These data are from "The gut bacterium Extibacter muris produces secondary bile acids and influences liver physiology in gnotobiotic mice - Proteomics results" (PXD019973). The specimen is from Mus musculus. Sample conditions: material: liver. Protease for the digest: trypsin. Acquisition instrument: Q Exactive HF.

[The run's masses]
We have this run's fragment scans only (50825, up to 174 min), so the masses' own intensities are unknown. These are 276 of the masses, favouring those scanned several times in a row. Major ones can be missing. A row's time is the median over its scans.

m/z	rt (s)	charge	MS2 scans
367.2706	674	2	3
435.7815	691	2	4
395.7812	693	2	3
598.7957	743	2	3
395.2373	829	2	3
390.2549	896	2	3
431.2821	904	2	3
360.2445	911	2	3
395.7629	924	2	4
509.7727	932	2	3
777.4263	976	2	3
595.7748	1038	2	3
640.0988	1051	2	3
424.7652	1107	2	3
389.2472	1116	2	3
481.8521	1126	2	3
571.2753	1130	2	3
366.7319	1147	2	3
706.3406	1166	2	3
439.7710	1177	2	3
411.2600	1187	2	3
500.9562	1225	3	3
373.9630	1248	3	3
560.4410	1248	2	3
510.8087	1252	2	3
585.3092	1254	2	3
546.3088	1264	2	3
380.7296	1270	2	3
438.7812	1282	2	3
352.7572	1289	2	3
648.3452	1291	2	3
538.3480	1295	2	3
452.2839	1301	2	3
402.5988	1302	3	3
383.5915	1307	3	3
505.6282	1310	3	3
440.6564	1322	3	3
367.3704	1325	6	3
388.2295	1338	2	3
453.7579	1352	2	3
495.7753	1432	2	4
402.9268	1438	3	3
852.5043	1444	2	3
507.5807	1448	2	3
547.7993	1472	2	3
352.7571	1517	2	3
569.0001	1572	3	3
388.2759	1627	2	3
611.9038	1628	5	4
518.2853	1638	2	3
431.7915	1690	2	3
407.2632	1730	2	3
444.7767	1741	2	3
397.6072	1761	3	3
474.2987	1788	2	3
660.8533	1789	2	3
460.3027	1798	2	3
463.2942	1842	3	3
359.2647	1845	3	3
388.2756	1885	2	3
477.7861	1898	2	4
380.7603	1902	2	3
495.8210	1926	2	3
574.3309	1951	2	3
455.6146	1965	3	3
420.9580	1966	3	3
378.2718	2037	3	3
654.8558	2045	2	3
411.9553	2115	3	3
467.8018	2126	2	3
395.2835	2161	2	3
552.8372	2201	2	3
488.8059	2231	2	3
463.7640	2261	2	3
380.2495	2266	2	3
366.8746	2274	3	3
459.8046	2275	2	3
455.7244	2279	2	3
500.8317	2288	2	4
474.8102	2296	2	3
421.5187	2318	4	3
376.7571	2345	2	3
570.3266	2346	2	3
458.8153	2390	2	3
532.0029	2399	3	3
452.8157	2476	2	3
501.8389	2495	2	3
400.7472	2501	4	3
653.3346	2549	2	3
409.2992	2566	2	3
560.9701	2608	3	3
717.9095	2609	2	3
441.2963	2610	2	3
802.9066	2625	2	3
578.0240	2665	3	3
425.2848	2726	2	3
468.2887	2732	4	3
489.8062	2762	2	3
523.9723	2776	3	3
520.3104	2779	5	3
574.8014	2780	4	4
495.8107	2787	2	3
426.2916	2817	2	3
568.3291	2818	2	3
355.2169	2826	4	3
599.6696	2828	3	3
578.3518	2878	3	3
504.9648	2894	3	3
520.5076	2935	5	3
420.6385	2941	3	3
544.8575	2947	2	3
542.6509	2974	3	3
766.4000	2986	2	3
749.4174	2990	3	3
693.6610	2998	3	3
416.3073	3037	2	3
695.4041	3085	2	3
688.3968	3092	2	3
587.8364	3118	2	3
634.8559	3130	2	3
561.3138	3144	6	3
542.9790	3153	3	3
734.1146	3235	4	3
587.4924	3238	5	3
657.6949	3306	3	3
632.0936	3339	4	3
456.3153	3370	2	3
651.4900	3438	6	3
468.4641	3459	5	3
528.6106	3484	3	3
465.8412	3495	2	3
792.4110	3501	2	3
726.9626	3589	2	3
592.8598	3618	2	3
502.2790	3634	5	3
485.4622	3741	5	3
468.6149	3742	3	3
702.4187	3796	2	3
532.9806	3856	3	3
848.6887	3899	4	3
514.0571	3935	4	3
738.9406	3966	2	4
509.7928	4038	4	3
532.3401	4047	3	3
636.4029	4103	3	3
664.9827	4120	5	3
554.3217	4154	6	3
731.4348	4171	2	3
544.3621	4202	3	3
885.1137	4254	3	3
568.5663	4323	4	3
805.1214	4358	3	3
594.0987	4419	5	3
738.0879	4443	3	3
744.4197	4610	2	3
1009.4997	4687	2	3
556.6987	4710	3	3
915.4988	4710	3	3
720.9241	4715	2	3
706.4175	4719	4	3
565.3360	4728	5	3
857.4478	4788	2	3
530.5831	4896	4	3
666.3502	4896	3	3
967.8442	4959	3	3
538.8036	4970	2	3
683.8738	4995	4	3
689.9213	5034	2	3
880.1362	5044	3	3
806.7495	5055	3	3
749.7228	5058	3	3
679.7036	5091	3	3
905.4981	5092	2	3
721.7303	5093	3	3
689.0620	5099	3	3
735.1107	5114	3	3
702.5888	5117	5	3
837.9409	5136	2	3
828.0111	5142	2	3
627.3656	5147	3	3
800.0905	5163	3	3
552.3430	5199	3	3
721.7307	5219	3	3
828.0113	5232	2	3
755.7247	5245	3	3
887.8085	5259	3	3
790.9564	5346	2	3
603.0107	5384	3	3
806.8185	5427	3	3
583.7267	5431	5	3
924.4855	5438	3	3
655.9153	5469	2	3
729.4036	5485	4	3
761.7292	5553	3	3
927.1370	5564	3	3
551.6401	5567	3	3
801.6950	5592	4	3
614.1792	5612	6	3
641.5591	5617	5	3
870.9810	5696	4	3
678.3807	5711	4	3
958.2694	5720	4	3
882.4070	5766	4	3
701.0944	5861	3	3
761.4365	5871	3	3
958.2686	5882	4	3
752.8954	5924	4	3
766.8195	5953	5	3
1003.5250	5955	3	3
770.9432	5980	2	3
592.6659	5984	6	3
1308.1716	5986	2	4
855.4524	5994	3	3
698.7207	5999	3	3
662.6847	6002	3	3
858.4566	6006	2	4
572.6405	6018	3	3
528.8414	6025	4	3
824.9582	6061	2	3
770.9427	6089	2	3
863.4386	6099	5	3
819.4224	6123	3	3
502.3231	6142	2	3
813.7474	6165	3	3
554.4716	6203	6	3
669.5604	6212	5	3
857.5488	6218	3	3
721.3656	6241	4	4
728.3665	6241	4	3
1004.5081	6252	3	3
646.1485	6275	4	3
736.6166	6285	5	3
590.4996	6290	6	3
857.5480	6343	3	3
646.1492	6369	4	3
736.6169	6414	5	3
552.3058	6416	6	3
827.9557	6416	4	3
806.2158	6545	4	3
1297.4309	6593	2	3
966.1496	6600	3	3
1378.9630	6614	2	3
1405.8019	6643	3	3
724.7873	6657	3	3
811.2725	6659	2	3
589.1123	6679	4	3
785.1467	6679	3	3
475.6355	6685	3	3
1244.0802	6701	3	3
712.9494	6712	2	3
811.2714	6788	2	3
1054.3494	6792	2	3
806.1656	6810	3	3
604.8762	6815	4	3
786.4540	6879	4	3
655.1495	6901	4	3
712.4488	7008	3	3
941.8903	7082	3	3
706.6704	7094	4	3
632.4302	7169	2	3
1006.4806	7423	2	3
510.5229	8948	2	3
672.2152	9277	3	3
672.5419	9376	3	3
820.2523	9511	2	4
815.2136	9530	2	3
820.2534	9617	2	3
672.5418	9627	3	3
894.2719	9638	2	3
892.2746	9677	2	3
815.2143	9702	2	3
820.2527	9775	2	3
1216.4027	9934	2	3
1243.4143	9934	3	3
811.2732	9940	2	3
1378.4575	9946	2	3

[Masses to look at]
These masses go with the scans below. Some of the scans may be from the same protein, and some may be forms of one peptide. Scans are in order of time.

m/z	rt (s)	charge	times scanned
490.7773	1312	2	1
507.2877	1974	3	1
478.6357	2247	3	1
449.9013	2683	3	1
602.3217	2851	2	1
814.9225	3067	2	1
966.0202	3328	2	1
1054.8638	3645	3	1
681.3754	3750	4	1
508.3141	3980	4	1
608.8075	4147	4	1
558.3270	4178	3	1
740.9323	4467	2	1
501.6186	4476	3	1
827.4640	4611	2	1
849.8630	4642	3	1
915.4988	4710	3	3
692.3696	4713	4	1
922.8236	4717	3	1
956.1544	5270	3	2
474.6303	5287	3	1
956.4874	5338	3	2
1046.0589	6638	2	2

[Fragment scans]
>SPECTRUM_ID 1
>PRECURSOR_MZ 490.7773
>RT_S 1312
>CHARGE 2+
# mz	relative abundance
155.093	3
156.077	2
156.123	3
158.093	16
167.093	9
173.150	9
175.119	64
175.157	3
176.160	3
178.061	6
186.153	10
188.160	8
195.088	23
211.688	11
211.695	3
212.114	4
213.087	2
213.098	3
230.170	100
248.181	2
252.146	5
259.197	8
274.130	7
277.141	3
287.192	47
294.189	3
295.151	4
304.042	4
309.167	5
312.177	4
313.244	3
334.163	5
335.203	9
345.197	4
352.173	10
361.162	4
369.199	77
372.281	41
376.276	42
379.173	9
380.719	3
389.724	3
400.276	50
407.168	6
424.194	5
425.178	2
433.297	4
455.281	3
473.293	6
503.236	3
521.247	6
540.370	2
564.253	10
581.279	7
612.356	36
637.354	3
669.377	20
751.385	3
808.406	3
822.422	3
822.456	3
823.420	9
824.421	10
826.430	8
Peptide call: (+229.16)-GIPDGHR
How sure: 99%
From: Catalase (Cat, P24270) (or a close relative)
Fragment ions: {"y1": 175.119, "y2": 312.177, "y3": 369.199, "y5": 581.279, "b1": 287.192, "b2": 400.276, "b4": 612.356, "b5": 669.377, "y1-17": 158.093, "y2-17": 295.151, "y3-17": 352.173, "y5-17": 564.253, "a1": 259.197, "a2": 372.281, "internal GH-28": 167.093, "internal GH": 195.088, "internal PD": 213.087, "internal PDGH": 407.168, "cleaved tag": 230.170}

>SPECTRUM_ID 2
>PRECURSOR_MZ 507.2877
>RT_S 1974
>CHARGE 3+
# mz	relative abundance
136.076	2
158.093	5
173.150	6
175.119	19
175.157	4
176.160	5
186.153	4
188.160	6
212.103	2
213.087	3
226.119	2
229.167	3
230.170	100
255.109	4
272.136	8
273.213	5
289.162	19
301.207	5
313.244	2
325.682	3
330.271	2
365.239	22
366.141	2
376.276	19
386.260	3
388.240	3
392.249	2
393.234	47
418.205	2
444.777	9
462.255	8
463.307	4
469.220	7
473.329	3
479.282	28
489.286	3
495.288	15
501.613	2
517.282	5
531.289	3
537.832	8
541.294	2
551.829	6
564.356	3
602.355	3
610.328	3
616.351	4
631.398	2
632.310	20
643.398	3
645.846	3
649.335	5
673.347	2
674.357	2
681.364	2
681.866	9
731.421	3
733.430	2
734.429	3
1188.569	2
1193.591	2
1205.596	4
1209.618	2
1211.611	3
Peptide call: (+229.16)-ASEDK(+229.16)LENR
How sure: 99%
From: Betaine--homocysteine S-methyltransferase 1 (Bhmt, O35490)
Fragment ions: {"y1": 175.119, "y2": 289.162, "y3": 418.205, "y4": 531.289, "y5(2+)": 444.777, "y8(2+)": 610.328, "b1": 301.207, "b2": 388.240, "b3": 517.282, "b4": 632.310, "b5(2+)": 495.288, "b6(2+)": 551.829, "b7(2+)": 616.351, "y1-17": 158.093, "y2-17": 272.136, "a1": 273.213, "a3": 489.286, "prec-17(3+)": 501.613, "cleaved tag": 230.170}

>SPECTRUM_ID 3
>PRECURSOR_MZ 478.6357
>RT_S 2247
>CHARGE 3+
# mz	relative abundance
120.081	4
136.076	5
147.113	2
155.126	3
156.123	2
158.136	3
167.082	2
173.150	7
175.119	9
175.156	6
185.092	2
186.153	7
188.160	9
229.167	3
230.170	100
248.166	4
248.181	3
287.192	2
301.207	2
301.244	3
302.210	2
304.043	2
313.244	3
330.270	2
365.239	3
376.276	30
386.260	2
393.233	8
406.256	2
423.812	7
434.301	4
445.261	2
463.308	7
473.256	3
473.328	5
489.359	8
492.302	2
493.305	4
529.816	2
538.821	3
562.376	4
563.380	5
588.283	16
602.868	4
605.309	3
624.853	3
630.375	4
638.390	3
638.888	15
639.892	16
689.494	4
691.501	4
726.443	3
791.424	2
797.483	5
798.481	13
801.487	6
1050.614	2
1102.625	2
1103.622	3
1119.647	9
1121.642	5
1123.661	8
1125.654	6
Peptide call: (+229.16)-GGEDK(+229.16)LK(+229.16)
How sure: 99%
From: 14-3-3 protein epsilon (Ywhae, P62259)
Fragment ions: {"y1": 376.276, "y2": 489.359, "y3(2+)": 423.812, "b1": 287.192, "b3": 473.256, "b4": 588.283, "b6(2+)": 529.816, "a3": 445.261, "cleaved tag": 230.170}

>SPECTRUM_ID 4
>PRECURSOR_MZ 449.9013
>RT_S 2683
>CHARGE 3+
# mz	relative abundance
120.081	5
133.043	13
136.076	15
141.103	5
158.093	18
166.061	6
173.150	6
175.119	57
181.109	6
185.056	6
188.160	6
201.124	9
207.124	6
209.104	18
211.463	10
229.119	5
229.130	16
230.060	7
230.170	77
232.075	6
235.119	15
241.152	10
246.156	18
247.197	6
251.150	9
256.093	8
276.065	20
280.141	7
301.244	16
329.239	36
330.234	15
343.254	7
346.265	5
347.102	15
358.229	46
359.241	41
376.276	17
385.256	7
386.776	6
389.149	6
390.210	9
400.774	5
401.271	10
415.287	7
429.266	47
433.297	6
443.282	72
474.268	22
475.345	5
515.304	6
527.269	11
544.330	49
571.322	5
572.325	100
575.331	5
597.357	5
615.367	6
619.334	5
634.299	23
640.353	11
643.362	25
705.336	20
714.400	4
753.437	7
Peptide call: (+229.16)-VNEAAC(+57.02)DIAR
How sure: 99%
From: Betaine--homocysteine S-methyltransferase 1 (Bhmt, O35490)
Fragment ions: {"y1": 175.119, "y2": 246.156, "y3": 359.241, "y4": 474.268, "y5": 634.299, "y6": 705.336, "b1": 329.239, "b2": 443.282, "b3": 572.325, "b4": 643.362, "b5": 714.400, "y1-17": 158.093, "y2-17": 229.130, "a1": 301.244, "a2": 415.287, "a3": 544.330, "a4": 615.367, "internal DI-28": 201.124, "internal DI": 229.119, "internal AC(+57.02)": 232.075, "internal C(+57.02)D": 276.065, "internal AC(+57.02)D": 347.102, "internal C(+57.02)DI": 389.149, "imm C(cam)": 133.043, "cleaved tag": 230.170}

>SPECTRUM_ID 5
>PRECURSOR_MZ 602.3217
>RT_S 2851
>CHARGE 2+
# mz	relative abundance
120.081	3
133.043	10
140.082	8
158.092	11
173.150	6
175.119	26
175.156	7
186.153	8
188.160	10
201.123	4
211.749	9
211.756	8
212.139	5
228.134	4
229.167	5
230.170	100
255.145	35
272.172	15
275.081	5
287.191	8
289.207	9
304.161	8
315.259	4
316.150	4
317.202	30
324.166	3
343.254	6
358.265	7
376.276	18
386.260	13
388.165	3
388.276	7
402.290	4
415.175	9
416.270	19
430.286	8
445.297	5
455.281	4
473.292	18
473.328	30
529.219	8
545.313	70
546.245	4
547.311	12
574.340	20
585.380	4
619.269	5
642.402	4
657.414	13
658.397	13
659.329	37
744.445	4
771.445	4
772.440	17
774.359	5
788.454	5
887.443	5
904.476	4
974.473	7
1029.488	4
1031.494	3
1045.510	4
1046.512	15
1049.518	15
Peptide call: (+229.16)-SLDINC(+57.02)PR
How sure: 99%
From: Cytochrome P450 2E1 (Cyp2e1, Q05421)
Fragment ions: {"y1": 175.119, "y2": 272.172, "y4": 546.245, "y5": 659.329, "y6": 774.359, "y7": 887.443, "b1": 317.202, "b2": 430.286, "b3": 545.313, "b4": 658.397, "b5": 772.440, "y1-17": 158.092, "y2-17": 255.145, "y3-17": 415.175, "y4-17": 529.219, "a1": 289.207, "a2": 402.290, "a5": 744.445, "internal INC(+57.02)": 388.165, "imm C(cam)": 133.043, "cleaved tag": 230.170}

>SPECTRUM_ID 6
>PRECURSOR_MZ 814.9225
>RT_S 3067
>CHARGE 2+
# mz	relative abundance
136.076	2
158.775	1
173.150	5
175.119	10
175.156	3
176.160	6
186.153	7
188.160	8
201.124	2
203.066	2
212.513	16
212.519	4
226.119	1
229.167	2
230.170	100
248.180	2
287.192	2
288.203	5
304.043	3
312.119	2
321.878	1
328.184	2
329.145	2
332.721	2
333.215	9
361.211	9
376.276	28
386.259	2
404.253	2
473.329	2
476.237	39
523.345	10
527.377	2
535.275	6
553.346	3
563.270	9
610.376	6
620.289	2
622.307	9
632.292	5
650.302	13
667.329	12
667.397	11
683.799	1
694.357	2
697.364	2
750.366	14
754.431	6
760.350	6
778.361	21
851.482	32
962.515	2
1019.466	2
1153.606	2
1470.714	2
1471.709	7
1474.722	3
Peptide call: (+229.16)-MDSSQPSGSFK(+229.16)
How sure: 99%
From: L-serine dehydratase/L-threonine deaminase (Sds, Q8VBT2)
Fragment ions: {"y1": 376.276, "y2": 523.345, "y3": 610.376, "y4": 667.397, "y5": 754.431, "y6": 851.482, "y9": 1153.606, "b1": 361.211, "b2": 476.237, "b3": 563.270, "b4": 650.302, "b5": 778.361, "b8": 1019.466, "y7-17": 962.515, "b4-18": 632.292, "b5-18": 760.350, "a1": 333.215, "a3": 535.275, "a4": 622.307, "a5": 750.366, "internal DS": 203.066, "internal QP": 226.119, "internal PSGS": 329.145, "cleaved tag": 230.170}

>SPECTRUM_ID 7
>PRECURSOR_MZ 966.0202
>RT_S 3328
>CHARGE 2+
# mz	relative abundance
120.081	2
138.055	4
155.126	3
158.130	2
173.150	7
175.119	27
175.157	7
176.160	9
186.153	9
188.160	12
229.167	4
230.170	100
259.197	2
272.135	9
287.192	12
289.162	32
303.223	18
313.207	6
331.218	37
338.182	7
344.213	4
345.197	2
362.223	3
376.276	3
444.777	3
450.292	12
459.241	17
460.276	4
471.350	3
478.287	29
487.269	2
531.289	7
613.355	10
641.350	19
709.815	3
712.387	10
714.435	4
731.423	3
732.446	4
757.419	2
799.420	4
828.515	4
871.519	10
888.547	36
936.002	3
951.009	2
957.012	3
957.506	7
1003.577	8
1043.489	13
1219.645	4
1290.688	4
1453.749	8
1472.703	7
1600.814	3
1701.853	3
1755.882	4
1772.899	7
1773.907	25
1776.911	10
Against scan 2, this peptide measures about 411.18 Da heavier. Shared peaks include scan 2's y1, y2 and y4. Moved by the same mass, divided by the ion's charge: scan 2's b1 to 712.387 (b4 here), b2 to 799.420 (b5 here), b4 to 1043.489 (b7 here), b6(2+) to 757.419 (b9(2+) here).
Peptide call: (+229.16)-TFYASEDK(+229.16)LENR
How sure: 99%
From: Betaine--homocysteine S-methyltransferase 1 (Bhmt, O35490)
Fragment ions: {"y1": 175.119, "y2": 289.162, "y4": 531.289, "y5": 888.547, "y6": 1003.577, "y8": 1219.645, "y9": 1290.688, "y10": 1453.749, "y11": 1600.814, "b1": 331.218, "b2": 478.287, "b3": 641.350, "b4": 712.387, "b5": 799.420, "b7": 1043.489, "b9(2+)": 757.419, "y2-17": 272.135, "y5-17": 871.519, "b2-18": 460.276, "a1": 303.223, "a2": 450.292, "a3": 613.355, "prec-18(2+)": 957.012, "prec-17(2+)": 957.506, "internal K(+229.16)L": 471.350, "internal K(+229.16)LEN": 714.435, "imm F": 120.081, "cleaved tag": 230.170}

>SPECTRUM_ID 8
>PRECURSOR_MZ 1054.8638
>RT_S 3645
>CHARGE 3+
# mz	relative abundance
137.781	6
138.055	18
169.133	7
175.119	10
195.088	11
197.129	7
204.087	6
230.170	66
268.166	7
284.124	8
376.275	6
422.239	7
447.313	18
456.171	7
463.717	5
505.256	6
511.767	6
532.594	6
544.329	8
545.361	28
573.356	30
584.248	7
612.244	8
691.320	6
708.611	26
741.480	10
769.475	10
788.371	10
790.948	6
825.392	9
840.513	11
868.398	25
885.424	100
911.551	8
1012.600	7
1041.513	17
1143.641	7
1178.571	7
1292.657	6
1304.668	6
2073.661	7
Peptide call: ASGK(+229.16)PVAATMC(+57.02)IGPEGDLHGVPPGEC(+57.02)AVR
How sure: 90%
From: Betaine--homocysteine S-methyltransferase 1 (Bhmt, O35490)
Fragment ions: {"y1": 175.119, "y4": 505.256, "y6": 691.320, "y7": 788.371, "y8": 885.424, "y10": 1041.513, "y11": 1178.571, "b4": 573.356, "b6": 769.475, "b7": 840.513, "b8": 911.551, "b9": 1012.600, "b10": 1143.641, "y8-17": 868.398, "a4": 545.361, "a6": 741.480, "internal PV-28": 169.133, "internal HG": 195.088, "internal PV": 197.129, "internal PVA": 268.166, "internal GPE": 284.124, "internal PPGEC(+57.02)A": 612.244, "cleaved tag": 230.170}

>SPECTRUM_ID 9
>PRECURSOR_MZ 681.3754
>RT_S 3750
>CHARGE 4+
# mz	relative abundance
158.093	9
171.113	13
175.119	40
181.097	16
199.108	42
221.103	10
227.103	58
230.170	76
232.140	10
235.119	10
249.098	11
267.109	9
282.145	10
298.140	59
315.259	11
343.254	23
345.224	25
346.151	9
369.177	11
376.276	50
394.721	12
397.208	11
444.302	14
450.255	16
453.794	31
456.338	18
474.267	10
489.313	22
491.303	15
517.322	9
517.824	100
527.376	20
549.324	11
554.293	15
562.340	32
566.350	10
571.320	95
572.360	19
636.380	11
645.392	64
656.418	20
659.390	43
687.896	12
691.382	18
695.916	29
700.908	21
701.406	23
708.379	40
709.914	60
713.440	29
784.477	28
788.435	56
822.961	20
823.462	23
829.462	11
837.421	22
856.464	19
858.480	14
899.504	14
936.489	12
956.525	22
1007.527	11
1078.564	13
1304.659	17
Peptide call: (+229.16)-GYVK(+229.16)AGPWTPEAAVEHPEAVR
How sure: 99%
From: Betaine--homocysteine S-methyltransferase 1 (Bhmt, O35490)
Fragment ions: {"y1": 175.119, "y3": 345.224, "y4": 474.267, "y5": 571.320, "y6": 708.379, "y7": 837.421, "y8": 936.489, "y9": 1007.527, "y10": 1078.564, "y12": 1304.659, "b2": 450.255, "b3": 549.324, "b4(2+)": 453.794, "b5(2+)": 489.313, "b6(2+)": 517.824, "b7(2+)": 566.350, "b8(2+)": 659.390, "b9(2+)": 709.914, "b11(2+)": 822.961, "b12(2+)": 858.480, "y1-17": 158.093, "y5-17": 554.293, "b9-18(2+)": 700.908, "b9-17(2+)": 701.406, "internal AV": 171.113, "internal TP-18": 181.097, "internal TP": 199.108, "internal PE": 227.103, "internal HP": 235.119, "internal EH-18": 249.098, "internal EH": 267.109, "internal PEA": 298.140, "internal PEAA": 369.177, "internal PEAV": 397.208, "cleaved tag": 230.170, "b11(2+) iso1": 823.462}

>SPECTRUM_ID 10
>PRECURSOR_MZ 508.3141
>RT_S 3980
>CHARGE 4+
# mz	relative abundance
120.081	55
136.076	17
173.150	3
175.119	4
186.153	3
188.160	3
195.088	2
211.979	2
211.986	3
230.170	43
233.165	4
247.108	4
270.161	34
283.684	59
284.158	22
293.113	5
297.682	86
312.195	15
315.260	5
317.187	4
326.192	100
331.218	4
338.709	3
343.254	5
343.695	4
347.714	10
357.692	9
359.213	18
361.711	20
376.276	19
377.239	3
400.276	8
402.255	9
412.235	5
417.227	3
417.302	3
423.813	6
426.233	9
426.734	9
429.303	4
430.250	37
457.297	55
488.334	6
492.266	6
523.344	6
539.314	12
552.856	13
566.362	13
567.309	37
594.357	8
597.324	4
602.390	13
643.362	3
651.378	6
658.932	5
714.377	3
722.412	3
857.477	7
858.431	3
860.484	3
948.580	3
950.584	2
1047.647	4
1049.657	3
Peptide call: (+229.16)-EAHFLVEELK(+229.16)K(+229.16)
How sure: 99%
From: Cytochrome P450 2E1 (Cyp2e1, Q05421)
Fragment ions: {"y1": 376.276, "y3(2+)": 423.813, "y4(2+)": 488.334, "y5(2+)": 552.856, "y6(2+)": 602.390, "y7(2+)": 658.932, "b1": 359.213, "b2": 430.250, "b3": 567.309, "b3(2+)": 284.158, "b4": 714.377, "b4(2+)": 357.692, "b2-18": 412.235, "a1": 331.218, "a2": 402.255, "a3": 539.314, "imm F": 120.081, "cleaved tag": 230.170}

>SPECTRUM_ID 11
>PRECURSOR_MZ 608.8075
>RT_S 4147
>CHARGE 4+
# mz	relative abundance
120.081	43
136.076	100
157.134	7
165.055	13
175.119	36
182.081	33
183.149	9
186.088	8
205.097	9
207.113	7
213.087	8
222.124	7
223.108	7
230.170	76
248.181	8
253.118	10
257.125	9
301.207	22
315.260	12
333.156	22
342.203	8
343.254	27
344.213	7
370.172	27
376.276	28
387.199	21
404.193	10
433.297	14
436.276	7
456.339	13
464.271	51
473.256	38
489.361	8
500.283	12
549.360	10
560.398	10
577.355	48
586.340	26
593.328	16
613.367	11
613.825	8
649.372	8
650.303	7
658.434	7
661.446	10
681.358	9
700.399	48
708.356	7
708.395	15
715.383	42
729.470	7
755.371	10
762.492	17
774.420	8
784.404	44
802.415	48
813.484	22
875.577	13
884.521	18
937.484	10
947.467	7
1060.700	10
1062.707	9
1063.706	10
Peptide call: (+229.16)-AYLMSQPLAYHTPDC(+57.02)GK(+229.16) with a sodium ion in place of a proton (+21.982 Da) (unlocalised)
How sure: 90%
From: Betaine--homocysteine S-methyltransferase 1 (Bhmt, O35490)
Fragment ions: {"y1": 376.276, "y2": 433.297, "y3": 593.328, "y9(2+)": 650.303, "y11(2+)": 755.371, "b1": 301.207, "b2": 464.271, "b3": 577.355, "b4": 708.395, "a2": 436.276, "a3": 549.360, "imm Y": 136.076, "cleaved tag": 230.170}

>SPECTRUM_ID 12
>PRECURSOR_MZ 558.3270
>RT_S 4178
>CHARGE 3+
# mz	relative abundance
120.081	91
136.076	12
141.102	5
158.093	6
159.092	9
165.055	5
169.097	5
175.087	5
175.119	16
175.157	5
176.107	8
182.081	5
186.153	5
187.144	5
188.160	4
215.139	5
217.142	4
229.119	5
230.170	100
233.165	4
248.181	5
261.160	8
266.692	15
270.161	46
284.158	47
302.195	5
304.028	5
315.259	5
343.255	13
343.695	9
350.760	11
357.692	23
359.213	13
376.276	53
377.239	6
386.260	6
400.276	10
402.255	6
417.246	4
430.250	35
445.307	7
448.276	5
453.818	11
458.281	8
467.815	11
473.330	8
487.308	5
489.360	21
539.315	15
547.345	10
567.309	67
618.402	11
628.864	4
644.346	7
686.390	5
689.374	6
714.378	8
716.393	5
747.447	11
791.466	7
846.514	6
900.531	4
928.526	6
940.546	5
Relative to scan 10, this peptide measures about 357.27 Da lighter. Shared peaks include that scan's b1, b2, b3, b3(2+), b4, b4(2+) and y1.
Peptide call: (+229.16)-EAHFLVEELK(+229.16)
How sure: 99%
From: Cytochrome P450 2E1 (Cyp2e1, Q05421)
Fragment ions: {"y1": 376.276, "y2": 489.360, "y3": 618.402, "y4": 747.447, "y5": 846.514, "b1": 359.213, "b2": 430.250, "b3": 567.309, "b3(2+)": 284.158, "b4": 714.378, "b4(2+)": 357.692, "a2": 402.255, "a3": 539.315, "internal VE": 229.119, "internal FL-28": 233.165, "internal FL": 261.160, "imm F": 120.081, "cleaved tag": 230.170}

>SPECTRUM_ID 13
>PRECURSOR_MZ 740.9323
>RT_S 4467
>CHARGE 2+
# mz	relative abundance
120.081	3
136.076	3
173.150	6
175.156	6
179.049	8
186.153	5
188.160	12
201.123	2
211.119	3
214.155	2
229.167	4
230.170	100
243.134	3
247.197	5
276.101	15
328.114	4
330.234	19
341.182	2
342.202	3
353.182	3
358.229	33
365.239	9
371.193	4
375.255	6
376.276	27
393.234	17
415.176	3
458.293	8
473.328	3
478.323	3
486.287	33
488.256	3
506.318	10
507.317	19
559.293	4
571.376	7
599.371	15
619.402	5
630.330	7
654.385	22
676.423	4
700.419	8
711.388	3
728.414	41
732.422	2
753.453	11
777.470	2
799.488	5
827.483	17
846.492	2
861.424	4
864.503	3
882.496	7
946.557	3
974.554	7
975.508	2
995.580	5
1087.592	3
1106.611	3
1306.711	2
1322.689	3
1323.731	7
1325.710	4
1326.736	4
Peptide call: (+229.16)-QQLEVFMK(+229.16)
How sure: 99%
From: Betaine--homocysteine S-methyltransferase 1 (Bhmt, O35490)
Fragment ions: {"y1": 376.276, "y2": 507.317, "y3": 654.385, "y4": 753.453, "y5": 882.496, "y6": 995.580, "b1": 358.229, "b2": 486.287, "b3": 599.371, "b4": 728.414, "b5": 827.483, "b6": 974.554, "y7-17": 1106.611, "b4-17": 711.388, "a1": 330.234, "a2": 458.293, "a3": 571.376, "a4": 700.419, "a5": 799.488, "a6": 946.557, "prec-17(2+)": 732.422, "internal LE": 243.134, "internal LEV": 342.202, "internal QLE-18": 353.182, "internal QLE": 371.193, "imm F": 120.081, "cleaved tag": 230.170}

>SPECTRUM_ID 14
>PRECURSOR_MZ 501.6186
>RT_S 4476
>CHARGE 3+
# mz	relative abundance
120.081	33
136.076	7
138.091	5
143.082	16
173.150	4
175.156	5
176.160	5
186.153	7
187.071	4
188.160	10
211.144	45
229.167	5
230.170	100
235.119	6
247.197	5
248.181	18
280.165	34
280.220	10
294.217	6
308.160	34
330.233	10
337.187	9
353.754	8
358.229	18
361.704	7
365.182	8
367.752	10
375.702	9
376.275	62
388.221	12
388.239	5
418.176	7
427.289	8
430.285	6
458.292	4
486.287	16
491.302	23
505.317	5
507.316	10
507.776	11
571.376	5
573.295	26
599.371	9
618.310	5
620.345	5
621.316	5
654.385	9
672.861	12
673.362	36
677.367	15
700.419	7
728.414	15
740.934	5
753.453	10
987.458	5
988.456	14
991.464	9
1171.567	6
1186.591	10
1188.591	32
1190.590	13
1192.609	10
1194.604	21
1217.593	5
Against scan 13, the neutral mass is about 21.98 Da heavier. Shared peaks include that scan's b1, b2, b3, y1, y2, y3 and y4.
Peptide call: (+229.16)-QQLEVFMK(+229.16) + a sodium ion in place of a proton (+21.982 Da) (site open)
How sure: 90%
From: Betaine--homocysteine S-methyltransferase 1 (Bhmt, O35490)
Fragment ions: {"y1": 376.275, "y2": 507.316, "y3": 654.385, "y4": 753.453, "b1": 358.229, "b2": 486.287, "b3": 599.371, "a1": 330.233, "a2": 458.292, "a3": 571.376, "imm F": 120.081, "cleaved tag": 230.170}

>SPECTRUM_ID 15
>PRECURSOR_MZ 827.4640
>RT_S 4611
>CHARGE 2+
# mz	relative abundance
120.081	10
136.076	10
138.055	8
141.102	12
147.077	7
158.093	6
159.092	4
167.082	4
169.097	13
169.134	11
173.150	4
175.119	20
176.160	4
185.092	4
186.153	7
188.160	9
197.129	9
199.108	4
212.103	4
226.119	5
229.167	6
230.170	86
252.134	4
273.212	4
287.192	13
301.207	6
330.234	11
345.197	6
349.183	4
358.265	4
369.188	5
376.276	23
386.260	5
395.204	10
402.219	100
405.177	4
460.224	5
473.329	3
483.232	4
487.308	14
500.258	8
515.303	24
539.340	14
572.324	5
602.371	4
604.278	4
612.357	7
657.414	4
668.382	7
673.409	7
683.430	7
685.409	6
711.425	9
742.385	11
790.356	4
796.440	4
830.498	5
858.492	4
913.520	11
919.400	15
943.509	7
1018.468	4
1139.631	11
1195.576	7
Peptide call: (+229.16)-GDIPVFQEYK(+229.16)
How sure: 99%
From: Cytochrome P450 2E1 (Cyp2e1, Q05421)
Fragment ions: {"y1": 376.276, "y2": 539.340, "y3": 668.382, "y4": 796.440, "y5": 943.509, "y7": 1139.631, "b1": 287.192, "b2": 402.219, "b3": 515.303, "b4": 612.357, "b5": 711.425, "b6": 858.492, "y1-18": 358.265, "a3": 487.308, "a5": 683.430, "a6": 830.498, "internal FQE": 405.177, "imm F": 120.081, "imm Y": 136.076, "cleaved tag": 230.170}
Likely interfering peptide: (+229.16)-DDGSWEVIEGYR, charge 2, m/z 827.90; its peaks: y1 175.119, y3 395.204, b2 460.224, b4 604.278, b5 790.356, b6 919.400, b7 1018.468, y10 1195.576

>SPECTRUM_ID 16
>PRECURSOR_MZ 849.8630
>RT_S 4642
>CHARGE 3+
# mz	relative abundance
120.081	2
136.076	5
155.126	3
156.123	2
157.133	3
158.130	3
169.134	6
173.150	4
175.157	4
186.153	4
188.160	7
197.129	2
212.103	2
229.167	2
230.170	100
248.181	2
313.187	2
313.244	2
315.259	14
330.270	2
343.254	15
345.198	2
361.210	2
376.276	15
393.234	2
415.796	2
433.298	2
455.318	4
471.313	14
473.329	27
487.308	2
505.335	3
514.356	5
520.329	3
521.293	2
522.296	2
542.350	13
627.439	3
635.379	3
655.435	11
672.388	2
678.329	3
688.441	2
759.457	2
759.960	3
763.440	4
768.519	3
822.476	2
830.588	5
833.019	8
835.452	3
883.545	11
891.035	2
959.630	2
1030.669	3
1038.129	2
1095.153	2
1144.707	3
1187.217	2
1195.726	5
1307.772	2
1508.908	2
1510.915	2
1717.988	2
Peptide call: (+229.16)-IQALLDK(+229.16)YNAEK(+229.16)PK(+229.16)
How sure: 99%
From: Catalase (Cat, P24270)
Fragment ions: {"y1": 376.276, "y2": 473.329, "y3": 830.588, "y3(2+)": 415.796, "y4": 959.630, "y5": 1030.669, "y6": 1144.707, "y7": 1307.772, "y8(2+)": 833.019, "b1": 343.254, "b2": 471.313, "b3": 542.350, "b4": 655.435, "b5": 768.519, "b6": 883.545, "b9(2+)": 759.457, "b11": 1717.988, "b12(2+)": 1038.129, "y2-18": 455.318, "a1": 315.259, "a3": 514.356, "a4": 627.439, "internal QAL": 313.187, "internal EK(+229.16)": 487.308, "internal NAEK(+229.16)": 672.388, "imm Y": 136.076, "cleaved tag": 230.170, "b9(2+) iso1": 759.960}

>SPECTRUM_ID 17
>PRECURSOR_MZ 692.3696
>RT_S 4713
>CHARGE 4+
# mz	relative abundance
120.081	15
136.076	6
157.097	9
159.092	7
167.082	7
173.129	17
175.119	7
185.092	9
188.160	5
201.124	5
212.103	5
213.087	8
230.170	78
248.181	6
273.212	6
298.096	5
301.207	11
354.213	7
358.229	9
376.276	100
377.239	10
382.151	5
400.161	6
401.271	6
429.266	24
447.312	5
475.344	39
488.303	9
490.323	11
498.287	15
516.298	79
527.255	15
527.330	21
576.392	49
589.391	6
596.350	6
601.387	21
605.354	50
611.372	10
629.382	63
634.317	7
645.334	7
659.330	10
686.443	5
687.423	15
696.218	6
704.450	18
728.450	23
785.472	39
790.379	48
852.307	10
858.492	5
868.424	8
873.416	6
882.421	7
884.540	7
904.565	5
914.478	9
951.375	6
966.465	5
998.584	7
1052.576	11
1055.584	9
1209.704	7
Peptide call: (+229.16)-AGASIVGVNC(+57.02)HFDPSVSLQTVK(+229.16) and a sodium ion in place of a proton (+21.982 Da), position not fixed by the fragments
How sure: 90%
From: Betaine--homocysteine S-methyltransferase 1 (Bhmt, O35490)
Fragment ions: {"y1": 376.276, "y2": 475.344, "y3": 576.392, "y4": 704.450, "y6": 904.565, "b1": 301.207, "b2": 358.229, "b3": 429.266, "b4": 516.298, "b5": 629.382, "b6": 728.450, "b7": 785.472, "b8": 884.540, "b9": 998.584, "b13(2+)": 790.379, "b15(2+)": 882.421, "y4-18": 686.443, "y4-17": 687.423, "b4-18": 498.287, "b5-18": 611.372, "b15-18(2+)": 873.416, "b17-18(2+)": 966.465, "a1": 273.212, "a3": 401.271, "a4": 488.303, "a5": 601.387, "internal VG": 157.097, "internal PS-18": 167.082, "internal SI-28": 173.129, "internal PS": 185.092, "internal SI": 201.124, "internal C(+57.02)H": 298.096, "imm F": 120.081, "cleaved tag": 230.170}

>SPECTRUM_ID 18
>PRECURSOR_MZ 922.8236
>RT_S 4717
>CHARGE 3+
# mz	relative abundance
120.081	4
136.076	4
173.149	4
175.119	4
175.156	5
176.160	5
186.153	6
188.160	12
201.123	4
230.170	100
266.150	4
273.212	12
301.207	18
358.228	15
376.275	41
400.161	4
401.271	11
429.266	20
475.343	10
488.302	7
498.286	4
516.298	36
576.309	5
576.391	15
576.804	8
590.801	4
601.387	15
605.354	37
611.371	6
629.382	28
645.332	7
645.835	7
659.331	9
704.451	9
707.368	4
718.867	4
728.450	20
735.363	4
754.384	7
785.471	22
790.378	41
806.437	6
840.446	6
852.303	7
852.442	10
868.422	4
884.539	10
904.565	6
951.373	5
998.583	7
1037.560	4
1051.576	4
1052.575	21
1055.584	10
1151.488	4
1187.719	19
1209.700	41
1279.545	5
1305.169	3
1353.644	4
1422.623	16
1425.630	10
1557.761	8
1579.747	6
The same neutral mass as scan 17, at another charge and at about the same time. The peaks in common include that scan's b8, b9, b13(2+), y1, y2, y3, y4 and y6.
Peptide call: (+229.16)-AGASIVGVNC(+57.02)HFDPSVSLQTVK(+229.16) with a sodium ion in place of a proton (+21.982 Da) (unlocalised)
How sure: 90%
From: Betaine--homocysteine S-methyltransferase 1 (Bhmt, O35490)
Fragment ions: {"y1": 376.275, "y2": 475.343, "y3": 576.391, "y4": 704.451, "y6": 904.565, "y9": 1187.719, "b1": 301.207, "b2": 358.228, "b3": 429.266, "b4": 516.298, "b5": 629.382, "b6": 728.450, "b7": 785.471, "b8": 884.539, "b9": 998.583, "b13": 1579.747, "b13(2+)": 790.378, "b4-18": 498.286, "b5-18": 611.371, "a1": 273.212, "a3": 401.271, "a4": 488.302, "a5": 601.387, "internal SI": 201.123, "imm F": 120.081, "cleaved tag": 230.170}

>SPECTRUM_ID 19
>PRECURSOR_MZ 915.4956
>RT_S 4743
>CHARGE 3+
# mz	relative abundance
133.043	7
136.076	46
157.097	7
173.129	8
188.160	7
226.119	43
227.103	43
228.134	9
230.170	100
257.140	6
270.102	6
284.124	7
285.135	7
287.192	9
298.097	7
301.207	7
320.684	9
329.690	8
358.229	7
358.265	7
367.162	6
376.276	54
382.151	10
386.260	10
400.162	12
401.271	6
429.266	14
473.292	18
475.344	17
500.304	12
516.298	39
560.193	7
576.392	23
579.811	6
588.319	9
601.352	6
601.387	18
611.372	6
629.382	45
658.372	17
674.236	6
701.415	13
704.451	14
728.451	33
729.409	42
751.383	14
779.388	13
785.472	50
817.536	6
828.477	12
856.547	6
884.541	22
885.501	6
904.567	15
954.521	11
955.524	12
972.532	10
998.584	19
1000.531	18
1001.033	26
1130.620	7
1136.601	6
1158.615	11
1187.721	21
Against scan 18, the neutral mass is about 21.98 Da lighter. The peaks in common include that scan's b8, b9, y1, y2, y3, y4, y6 and y9. Shifted by that mass, divided by the ion's charge: that scan's b13(2+) to 779.388.
Peptide call: (+229.16)-AGASIVGVNC(+57.02)HFDPSVSLQTVK(+229.16)
How sure: 99%
From: Betaine--homocysteine S-methyltransferase 1 (Bhmt, O35490)
Fragment ions: {"y1": 376.276, "y2": 475.344, "y3": 576.392, "y4": 704.451, "y5": 817.536, "y6": 904.567, "y9": 1187.721, "b1": 301.207, "b2": 358.229, "b3": 429.266, "b4": 516.298, "b5": 629.382, "b6": 728.451, "b7": 785.472, "b8": 884.541, "b9": 998.584, "b10": 1158.615, "b13(2+)": 779.388, "y1-18": 358.265, "b5-18": 611.372, "a3": 401.271, "a5": 601.387, "a8": 856.547, "a10": 1130.620, "internal HFD": 400.162, "internal C(+57.02)HFD": 560.193, "imm C(cam)": 133.043, "cleaved tag": 230.170}

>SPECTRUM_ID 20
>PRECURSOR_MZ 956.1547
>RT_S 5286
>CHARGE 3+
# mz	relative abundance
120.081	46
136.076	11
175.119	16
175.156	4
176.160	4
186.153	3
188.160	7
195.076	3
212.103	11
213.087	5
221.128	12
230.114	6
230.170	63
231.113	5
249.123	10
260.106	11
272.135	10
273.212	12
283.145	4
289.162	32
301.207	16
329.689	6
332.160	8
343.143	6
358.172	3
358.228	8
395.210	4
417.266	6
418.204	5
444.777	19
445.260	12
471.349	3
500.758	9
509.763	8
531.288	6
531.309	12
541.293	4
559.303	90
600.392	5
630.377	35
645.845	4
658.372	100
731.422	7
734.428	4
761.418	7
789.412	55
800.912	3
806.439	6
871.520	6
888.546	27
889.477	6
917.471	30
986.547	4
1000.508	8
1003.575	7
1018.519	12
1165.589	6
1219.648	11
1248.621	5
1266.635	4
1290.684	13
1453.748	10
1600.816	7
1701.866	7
Compared with scan 7, the neutral mass is about 935.42 Da heavier. Shared peaks include that scan's y2, y4, y5, y6, y8, y9, y10 and y11. Moved by the same mass: scan 7's b1 to 1266.635 (b10 here).
Peptide call: (+229.16)-AGSNVMQTFTFYASEDK(+229.16)LENR
How sure: 99%
From: Betaine--homocysteine S-methyltransferase 1 (Bhmt, O35490)
Fragment ions: {"y1": 175.119, "y2": 289.162, "y3": 418.204, "y4": 531.288, "y5": 888.546, "y5(2+)": 444.777, "y6": 1003.575, "y8": 1219.648, "y9": 1290.684, "y9(2+)": 645.845, "y10": 1453.748, "y11": 1600.816, "y11(2+)": 800.912, "y12": 1701.866, "b1": 301.207, "b2": 358.228, "b3": 445.260, "b4": 559.303, "b5": 658.372, "b6": 789.412, "b7": 917.471, "b8": 1018.519, "b9": 1165.589, "b10": 1266.635, "y2-17": 272.135, "y5-17": 871.520, "y6-17": 986.547, "b4-18": 541.293, "b8-18": 1000.508, "b10-18": 1248.621, "a1": 273.212, "a3": 417.266, "a4": 531.309, "a5": 630.377, "a6": 761.418, "a7": 889.477, "internal QT-18": 212.103, "internal TF-28": 221.128, "internal QT": 230.114, "internal TF-18": 231.113, "internal TF": 249.123, "internal MQ": 260.106, "internal GSNV": 358.172, "internal K(+229.16)L": 471.349, "internal K(+229.16)LE": 600.392, "imm F": 120.081, "imm Y": 136.076, "cleaved tag": 230.170}

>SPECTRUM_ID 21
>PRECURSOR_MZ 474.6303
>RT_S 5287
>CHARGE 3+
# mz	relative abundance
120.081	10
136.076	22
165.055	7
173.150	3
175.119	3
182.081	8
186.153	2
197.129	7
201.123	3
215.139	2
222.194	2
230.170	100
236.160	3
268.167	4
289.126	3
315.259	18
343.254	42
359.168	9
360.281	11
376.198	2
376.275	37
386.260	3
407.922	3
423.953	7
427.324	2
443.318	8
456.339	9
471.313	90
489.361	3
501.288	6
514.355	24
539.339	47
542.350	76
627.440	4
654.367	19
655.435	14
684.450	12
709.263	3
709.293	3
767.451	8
Against scan 16, this peptide measures about 1125.70 Da lighter. Recurring here: that scan's b1, b2, b3 and b4.
Peptide call: (+229.16)-IQALLDK(+229.16)Y
How sure: 99%
From: Catalase (Cat, P24270)
Fragment ions: {"y1": 182.081, "y2": 539.339, "y3": 654.367, "y4": 767.451, "b1": 343.254, "b2": 471.313, "b3": 542.350, "b4": 655.435, "a1": 315.259, "a2": 443.318, "a3": 514.355, "a4": 627.440, "imm Y": 136.076, "cleaved tag": 230.170}

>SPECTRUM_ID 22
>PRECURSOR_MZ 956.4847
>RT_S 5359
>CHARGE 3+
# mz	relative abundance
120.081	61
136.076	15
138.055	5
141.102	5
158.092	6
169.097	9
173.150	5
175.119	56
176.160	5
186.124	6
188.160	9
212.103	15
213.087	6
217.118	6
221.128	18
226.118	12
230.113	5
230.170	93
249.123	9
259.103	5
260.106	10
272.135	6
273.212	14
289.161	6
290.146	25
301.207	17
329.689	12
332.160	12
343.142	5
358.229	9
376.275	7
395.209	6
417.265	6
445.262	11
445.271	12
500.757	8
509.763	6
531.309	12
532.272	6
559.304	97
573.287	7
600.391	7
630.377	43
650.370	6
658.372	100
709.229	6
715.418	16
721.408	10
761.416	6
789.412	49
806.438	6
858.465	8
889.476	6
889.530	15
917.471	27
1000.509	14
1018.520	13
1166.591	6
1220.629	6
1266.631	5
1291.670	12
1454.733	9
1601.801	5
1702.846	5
Relative to scan 20, this peptide measures about 0.99 Da heavier. Shared peaks include that scan's b3, b4, b5, b6, b7, b8, b10 and y1. Shifted by that mass, divided by the ion's charge: that scan's y2 to 290.146, y4 to 532.272, y5 to 889.530, y5(2+) to 445.271, y8 to 1220.629.
Peptide call: (+229.16)-AGSNVMQTFTFYASEDK(+229.16)LEN(+0.98)R
How sure: 95%
From: Betaine--homocysteine S-methyltransferase 1 (Bhmt, O35490)
Fragment ions: {"y1": 175.119, "y2": 290.146, "y4": 532.272, "y5": 889.530, "y5(2+)": 445.271, "y8": 1220.629, "y9": 1291.670, "y10": 1454.733, "y11": 1601.801, "y12": 1702.846, "b1": 301.207, "b2": 358.229, "b3": 445.262, "b4": 559.304, "b5": 658.372, "b6": 789.412, "b7": 917.471, "b8": 1018.520, "b10": 1266.631, "y1-17": 158.092, "y2-18": 272.135, "b8-18": 1000.509, "a1": 273.212, "a3": 417.265, "a4": 531.309, "a5": 630.377, "a6": 761.416, "a7": 889.476, "internal QT-18": 212.103, "internal TF-28": 221.128, "internal QT": 230.113, "internal TF": 249.123, "internal GSN": 259.103, "internal MQ": 260.106, "internal K(+229.16)LE": 600.391, "internal EDK(+229.16)L": 715.418, "imm F": 120.081, "imm Y": 136.076, "cleaved tag": 230.170}

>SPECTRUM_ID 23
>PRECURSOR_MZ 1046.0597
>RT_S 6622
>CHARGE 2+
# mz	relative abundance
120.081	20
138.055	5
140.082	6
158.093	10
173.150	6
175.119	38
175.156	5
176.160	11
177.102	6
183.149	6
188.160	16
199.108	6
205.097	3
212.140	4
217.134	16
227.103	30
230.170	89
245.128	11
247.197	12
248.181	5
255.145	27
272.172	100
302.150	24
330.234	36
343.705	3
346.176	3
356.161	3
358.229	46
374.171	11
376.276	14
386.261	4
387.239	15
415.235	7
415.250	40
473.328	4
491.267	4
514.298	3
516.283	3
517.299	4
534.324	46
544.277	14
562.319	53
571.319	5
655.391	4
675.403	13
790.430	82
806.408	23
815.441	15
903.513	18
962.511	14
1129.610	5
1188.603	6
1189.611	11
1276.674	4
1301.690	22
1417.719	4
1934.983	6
Peptide call: (+229.16)-QGFIDLPEFPFGLEPR
How sure: 99%
From: Betaine--homocysteine S-methyltransferase 1 (Bhmt, O35490)
Fragment ions: {"y1": 175.119, "y2": 272.172, "y4": 514.298, "y5": 571.319, "y7": 815.441, "y8": 962.511, "y10": 1188.603, "y11": 1301.690, "b1": 358.229, "b2": 415.250, "b3": 562.319, "b4": 675.403, "b5": 790.430, "b6": 903.513, "b8": 1129.610, "b9": 1276.674, "y1-17": 158.093, "y2-17": 255.145, "a1": 330.234, "a3": 534.324, "internal GF-28": 177.102, "internal PE-28": 199.108, "internal GF": 205.097, "internal FP-28": 217.134, "internal PE": 227.103, "internal FP": 245.128, "internal PFG": 302.150, "internal PEF-18": 356.161, "internal PEF": 374.171, "internal PFGL": 415.235, "internal PFGLE": 544.277, "imm F": 120.081, "cleaved tag": 230.170}

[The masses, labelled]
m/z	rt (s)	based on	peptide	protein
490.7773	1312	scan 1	(+229.16)-GIPDGHR	Cat (or a close relative)
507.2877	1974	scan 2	(+229.16)-ASEDK(+229.16)LENR	Bhmt
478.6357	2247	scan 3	(+229.16)-GGEDK(+229.16)LK(+229.16)	Ywhae
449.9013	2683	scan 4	(+229.16)-VNEAAC(+57.02)DIAR	Bhmt
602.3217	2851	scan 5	(+229.16)-SLDINC(+57.02)PR	Cyp2e1
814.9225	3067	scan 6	(+229.16)-MDSSQPSGSFK(+229.16)	Sds
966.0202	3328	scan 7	(+229.16)-TFYASEDK(+229.16)LENR	Bhmt
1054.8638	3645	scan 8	ASGK(+229.16)PVAATMC(+57.02)IGPEGDLHGVPPGEC(+57.02)AVR	Bhmt
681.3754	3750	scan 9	(+229.16)-GYVK(+229.16)AGPWTPEAAVEHPEAVR	Bhmt
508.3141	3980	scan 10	(+229.16)-EAHFLVEELK(+229.16)K(+229.16)	Cyp2e1
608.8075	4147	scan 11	(+229.16)-AYLMSQPLAYHTPDC(+57.02)GK(+229.16) with a sodium ion in place of a proton (+21.982 Da) (unlocalised)	Bhmt
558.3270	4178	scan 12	(+229.16)-EAHFLVEELK(+229.16)	Cyp2e1
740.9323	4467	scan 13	(+229.16)-QQLEVFMK(+229.16)	Bhmt
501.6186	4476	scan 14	(+229.16)-QQLEVFMK(+229.16), carrying a sodium ion in place of a proton (+21.982 Da) at an undetermined site	Bhmt
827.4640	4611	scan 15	(+229.16)-GDIPVFQEYK(+229.16)	Cyp2e1
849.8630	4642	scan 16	(+229.16)-IQALLDK(+229.16)YNAEK(+229.16)PK(+229.16)	Cat
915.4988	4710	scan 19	(+229.16)-AGASIVGVNC(+57.02)HFDPSVSLQTVK(+229.16)	Bhmt
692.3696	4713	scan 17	(+229.16)-AGASIVGVNC(+57.02)HFDPSVSLQTVK(+229.16) + a sodium ion in place of a proton (+21.982 Da) (site open)	Bhmt
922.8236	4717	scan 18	(+229.16)-AGASIVGVNC(+57.02)HFDPSVSLQTVK(+229.16) + a sodium ion in place of a proton (+21.982 Da) (site open)	Bhmt
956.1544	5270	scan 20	(+229.16)-AGSNVMQTFTFYASEDK(+229.16)LENR	Bhmt
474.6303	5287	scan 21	(+229.16)-IQALLDK(+229.16)Y	Cat
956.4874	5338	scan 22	(+229.16)-AGSNVMQTFTFYASEDK(+229.16)LEN(+0.98)R	Bhmt
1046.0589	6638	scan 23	(+229.16)-QGFIDLPEFPFGLEPR	Bhmt

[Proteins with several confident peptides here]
- Scans 1, 16 and 21: 3 peptides of Catalase (Cat, P24270). These scans cover residues 204-210 and 493-506 of its 527 residues. 1 of the peptides could also come from a close relative.
- Scans 2, 4, 7, 8, 9, 11, 13, 14, 17, 18, 19, 20, 22 and 23: 10 peptides of Betaine--homocysteine S-methyltransferase 1 (Bhmt, O35490). These scans cover residues 37-57, 66-86, 99-108, 143-150, 176-204, 208-229 and 242-274 of its 407 residues.
- Scans 5, 10, 12 and 15: 4 peptides of Cytochrome P450 2E1 (Cyp2e1, Q05421). These scans cover residues 101-110, 150-160 and 256-263 of its 493 residues.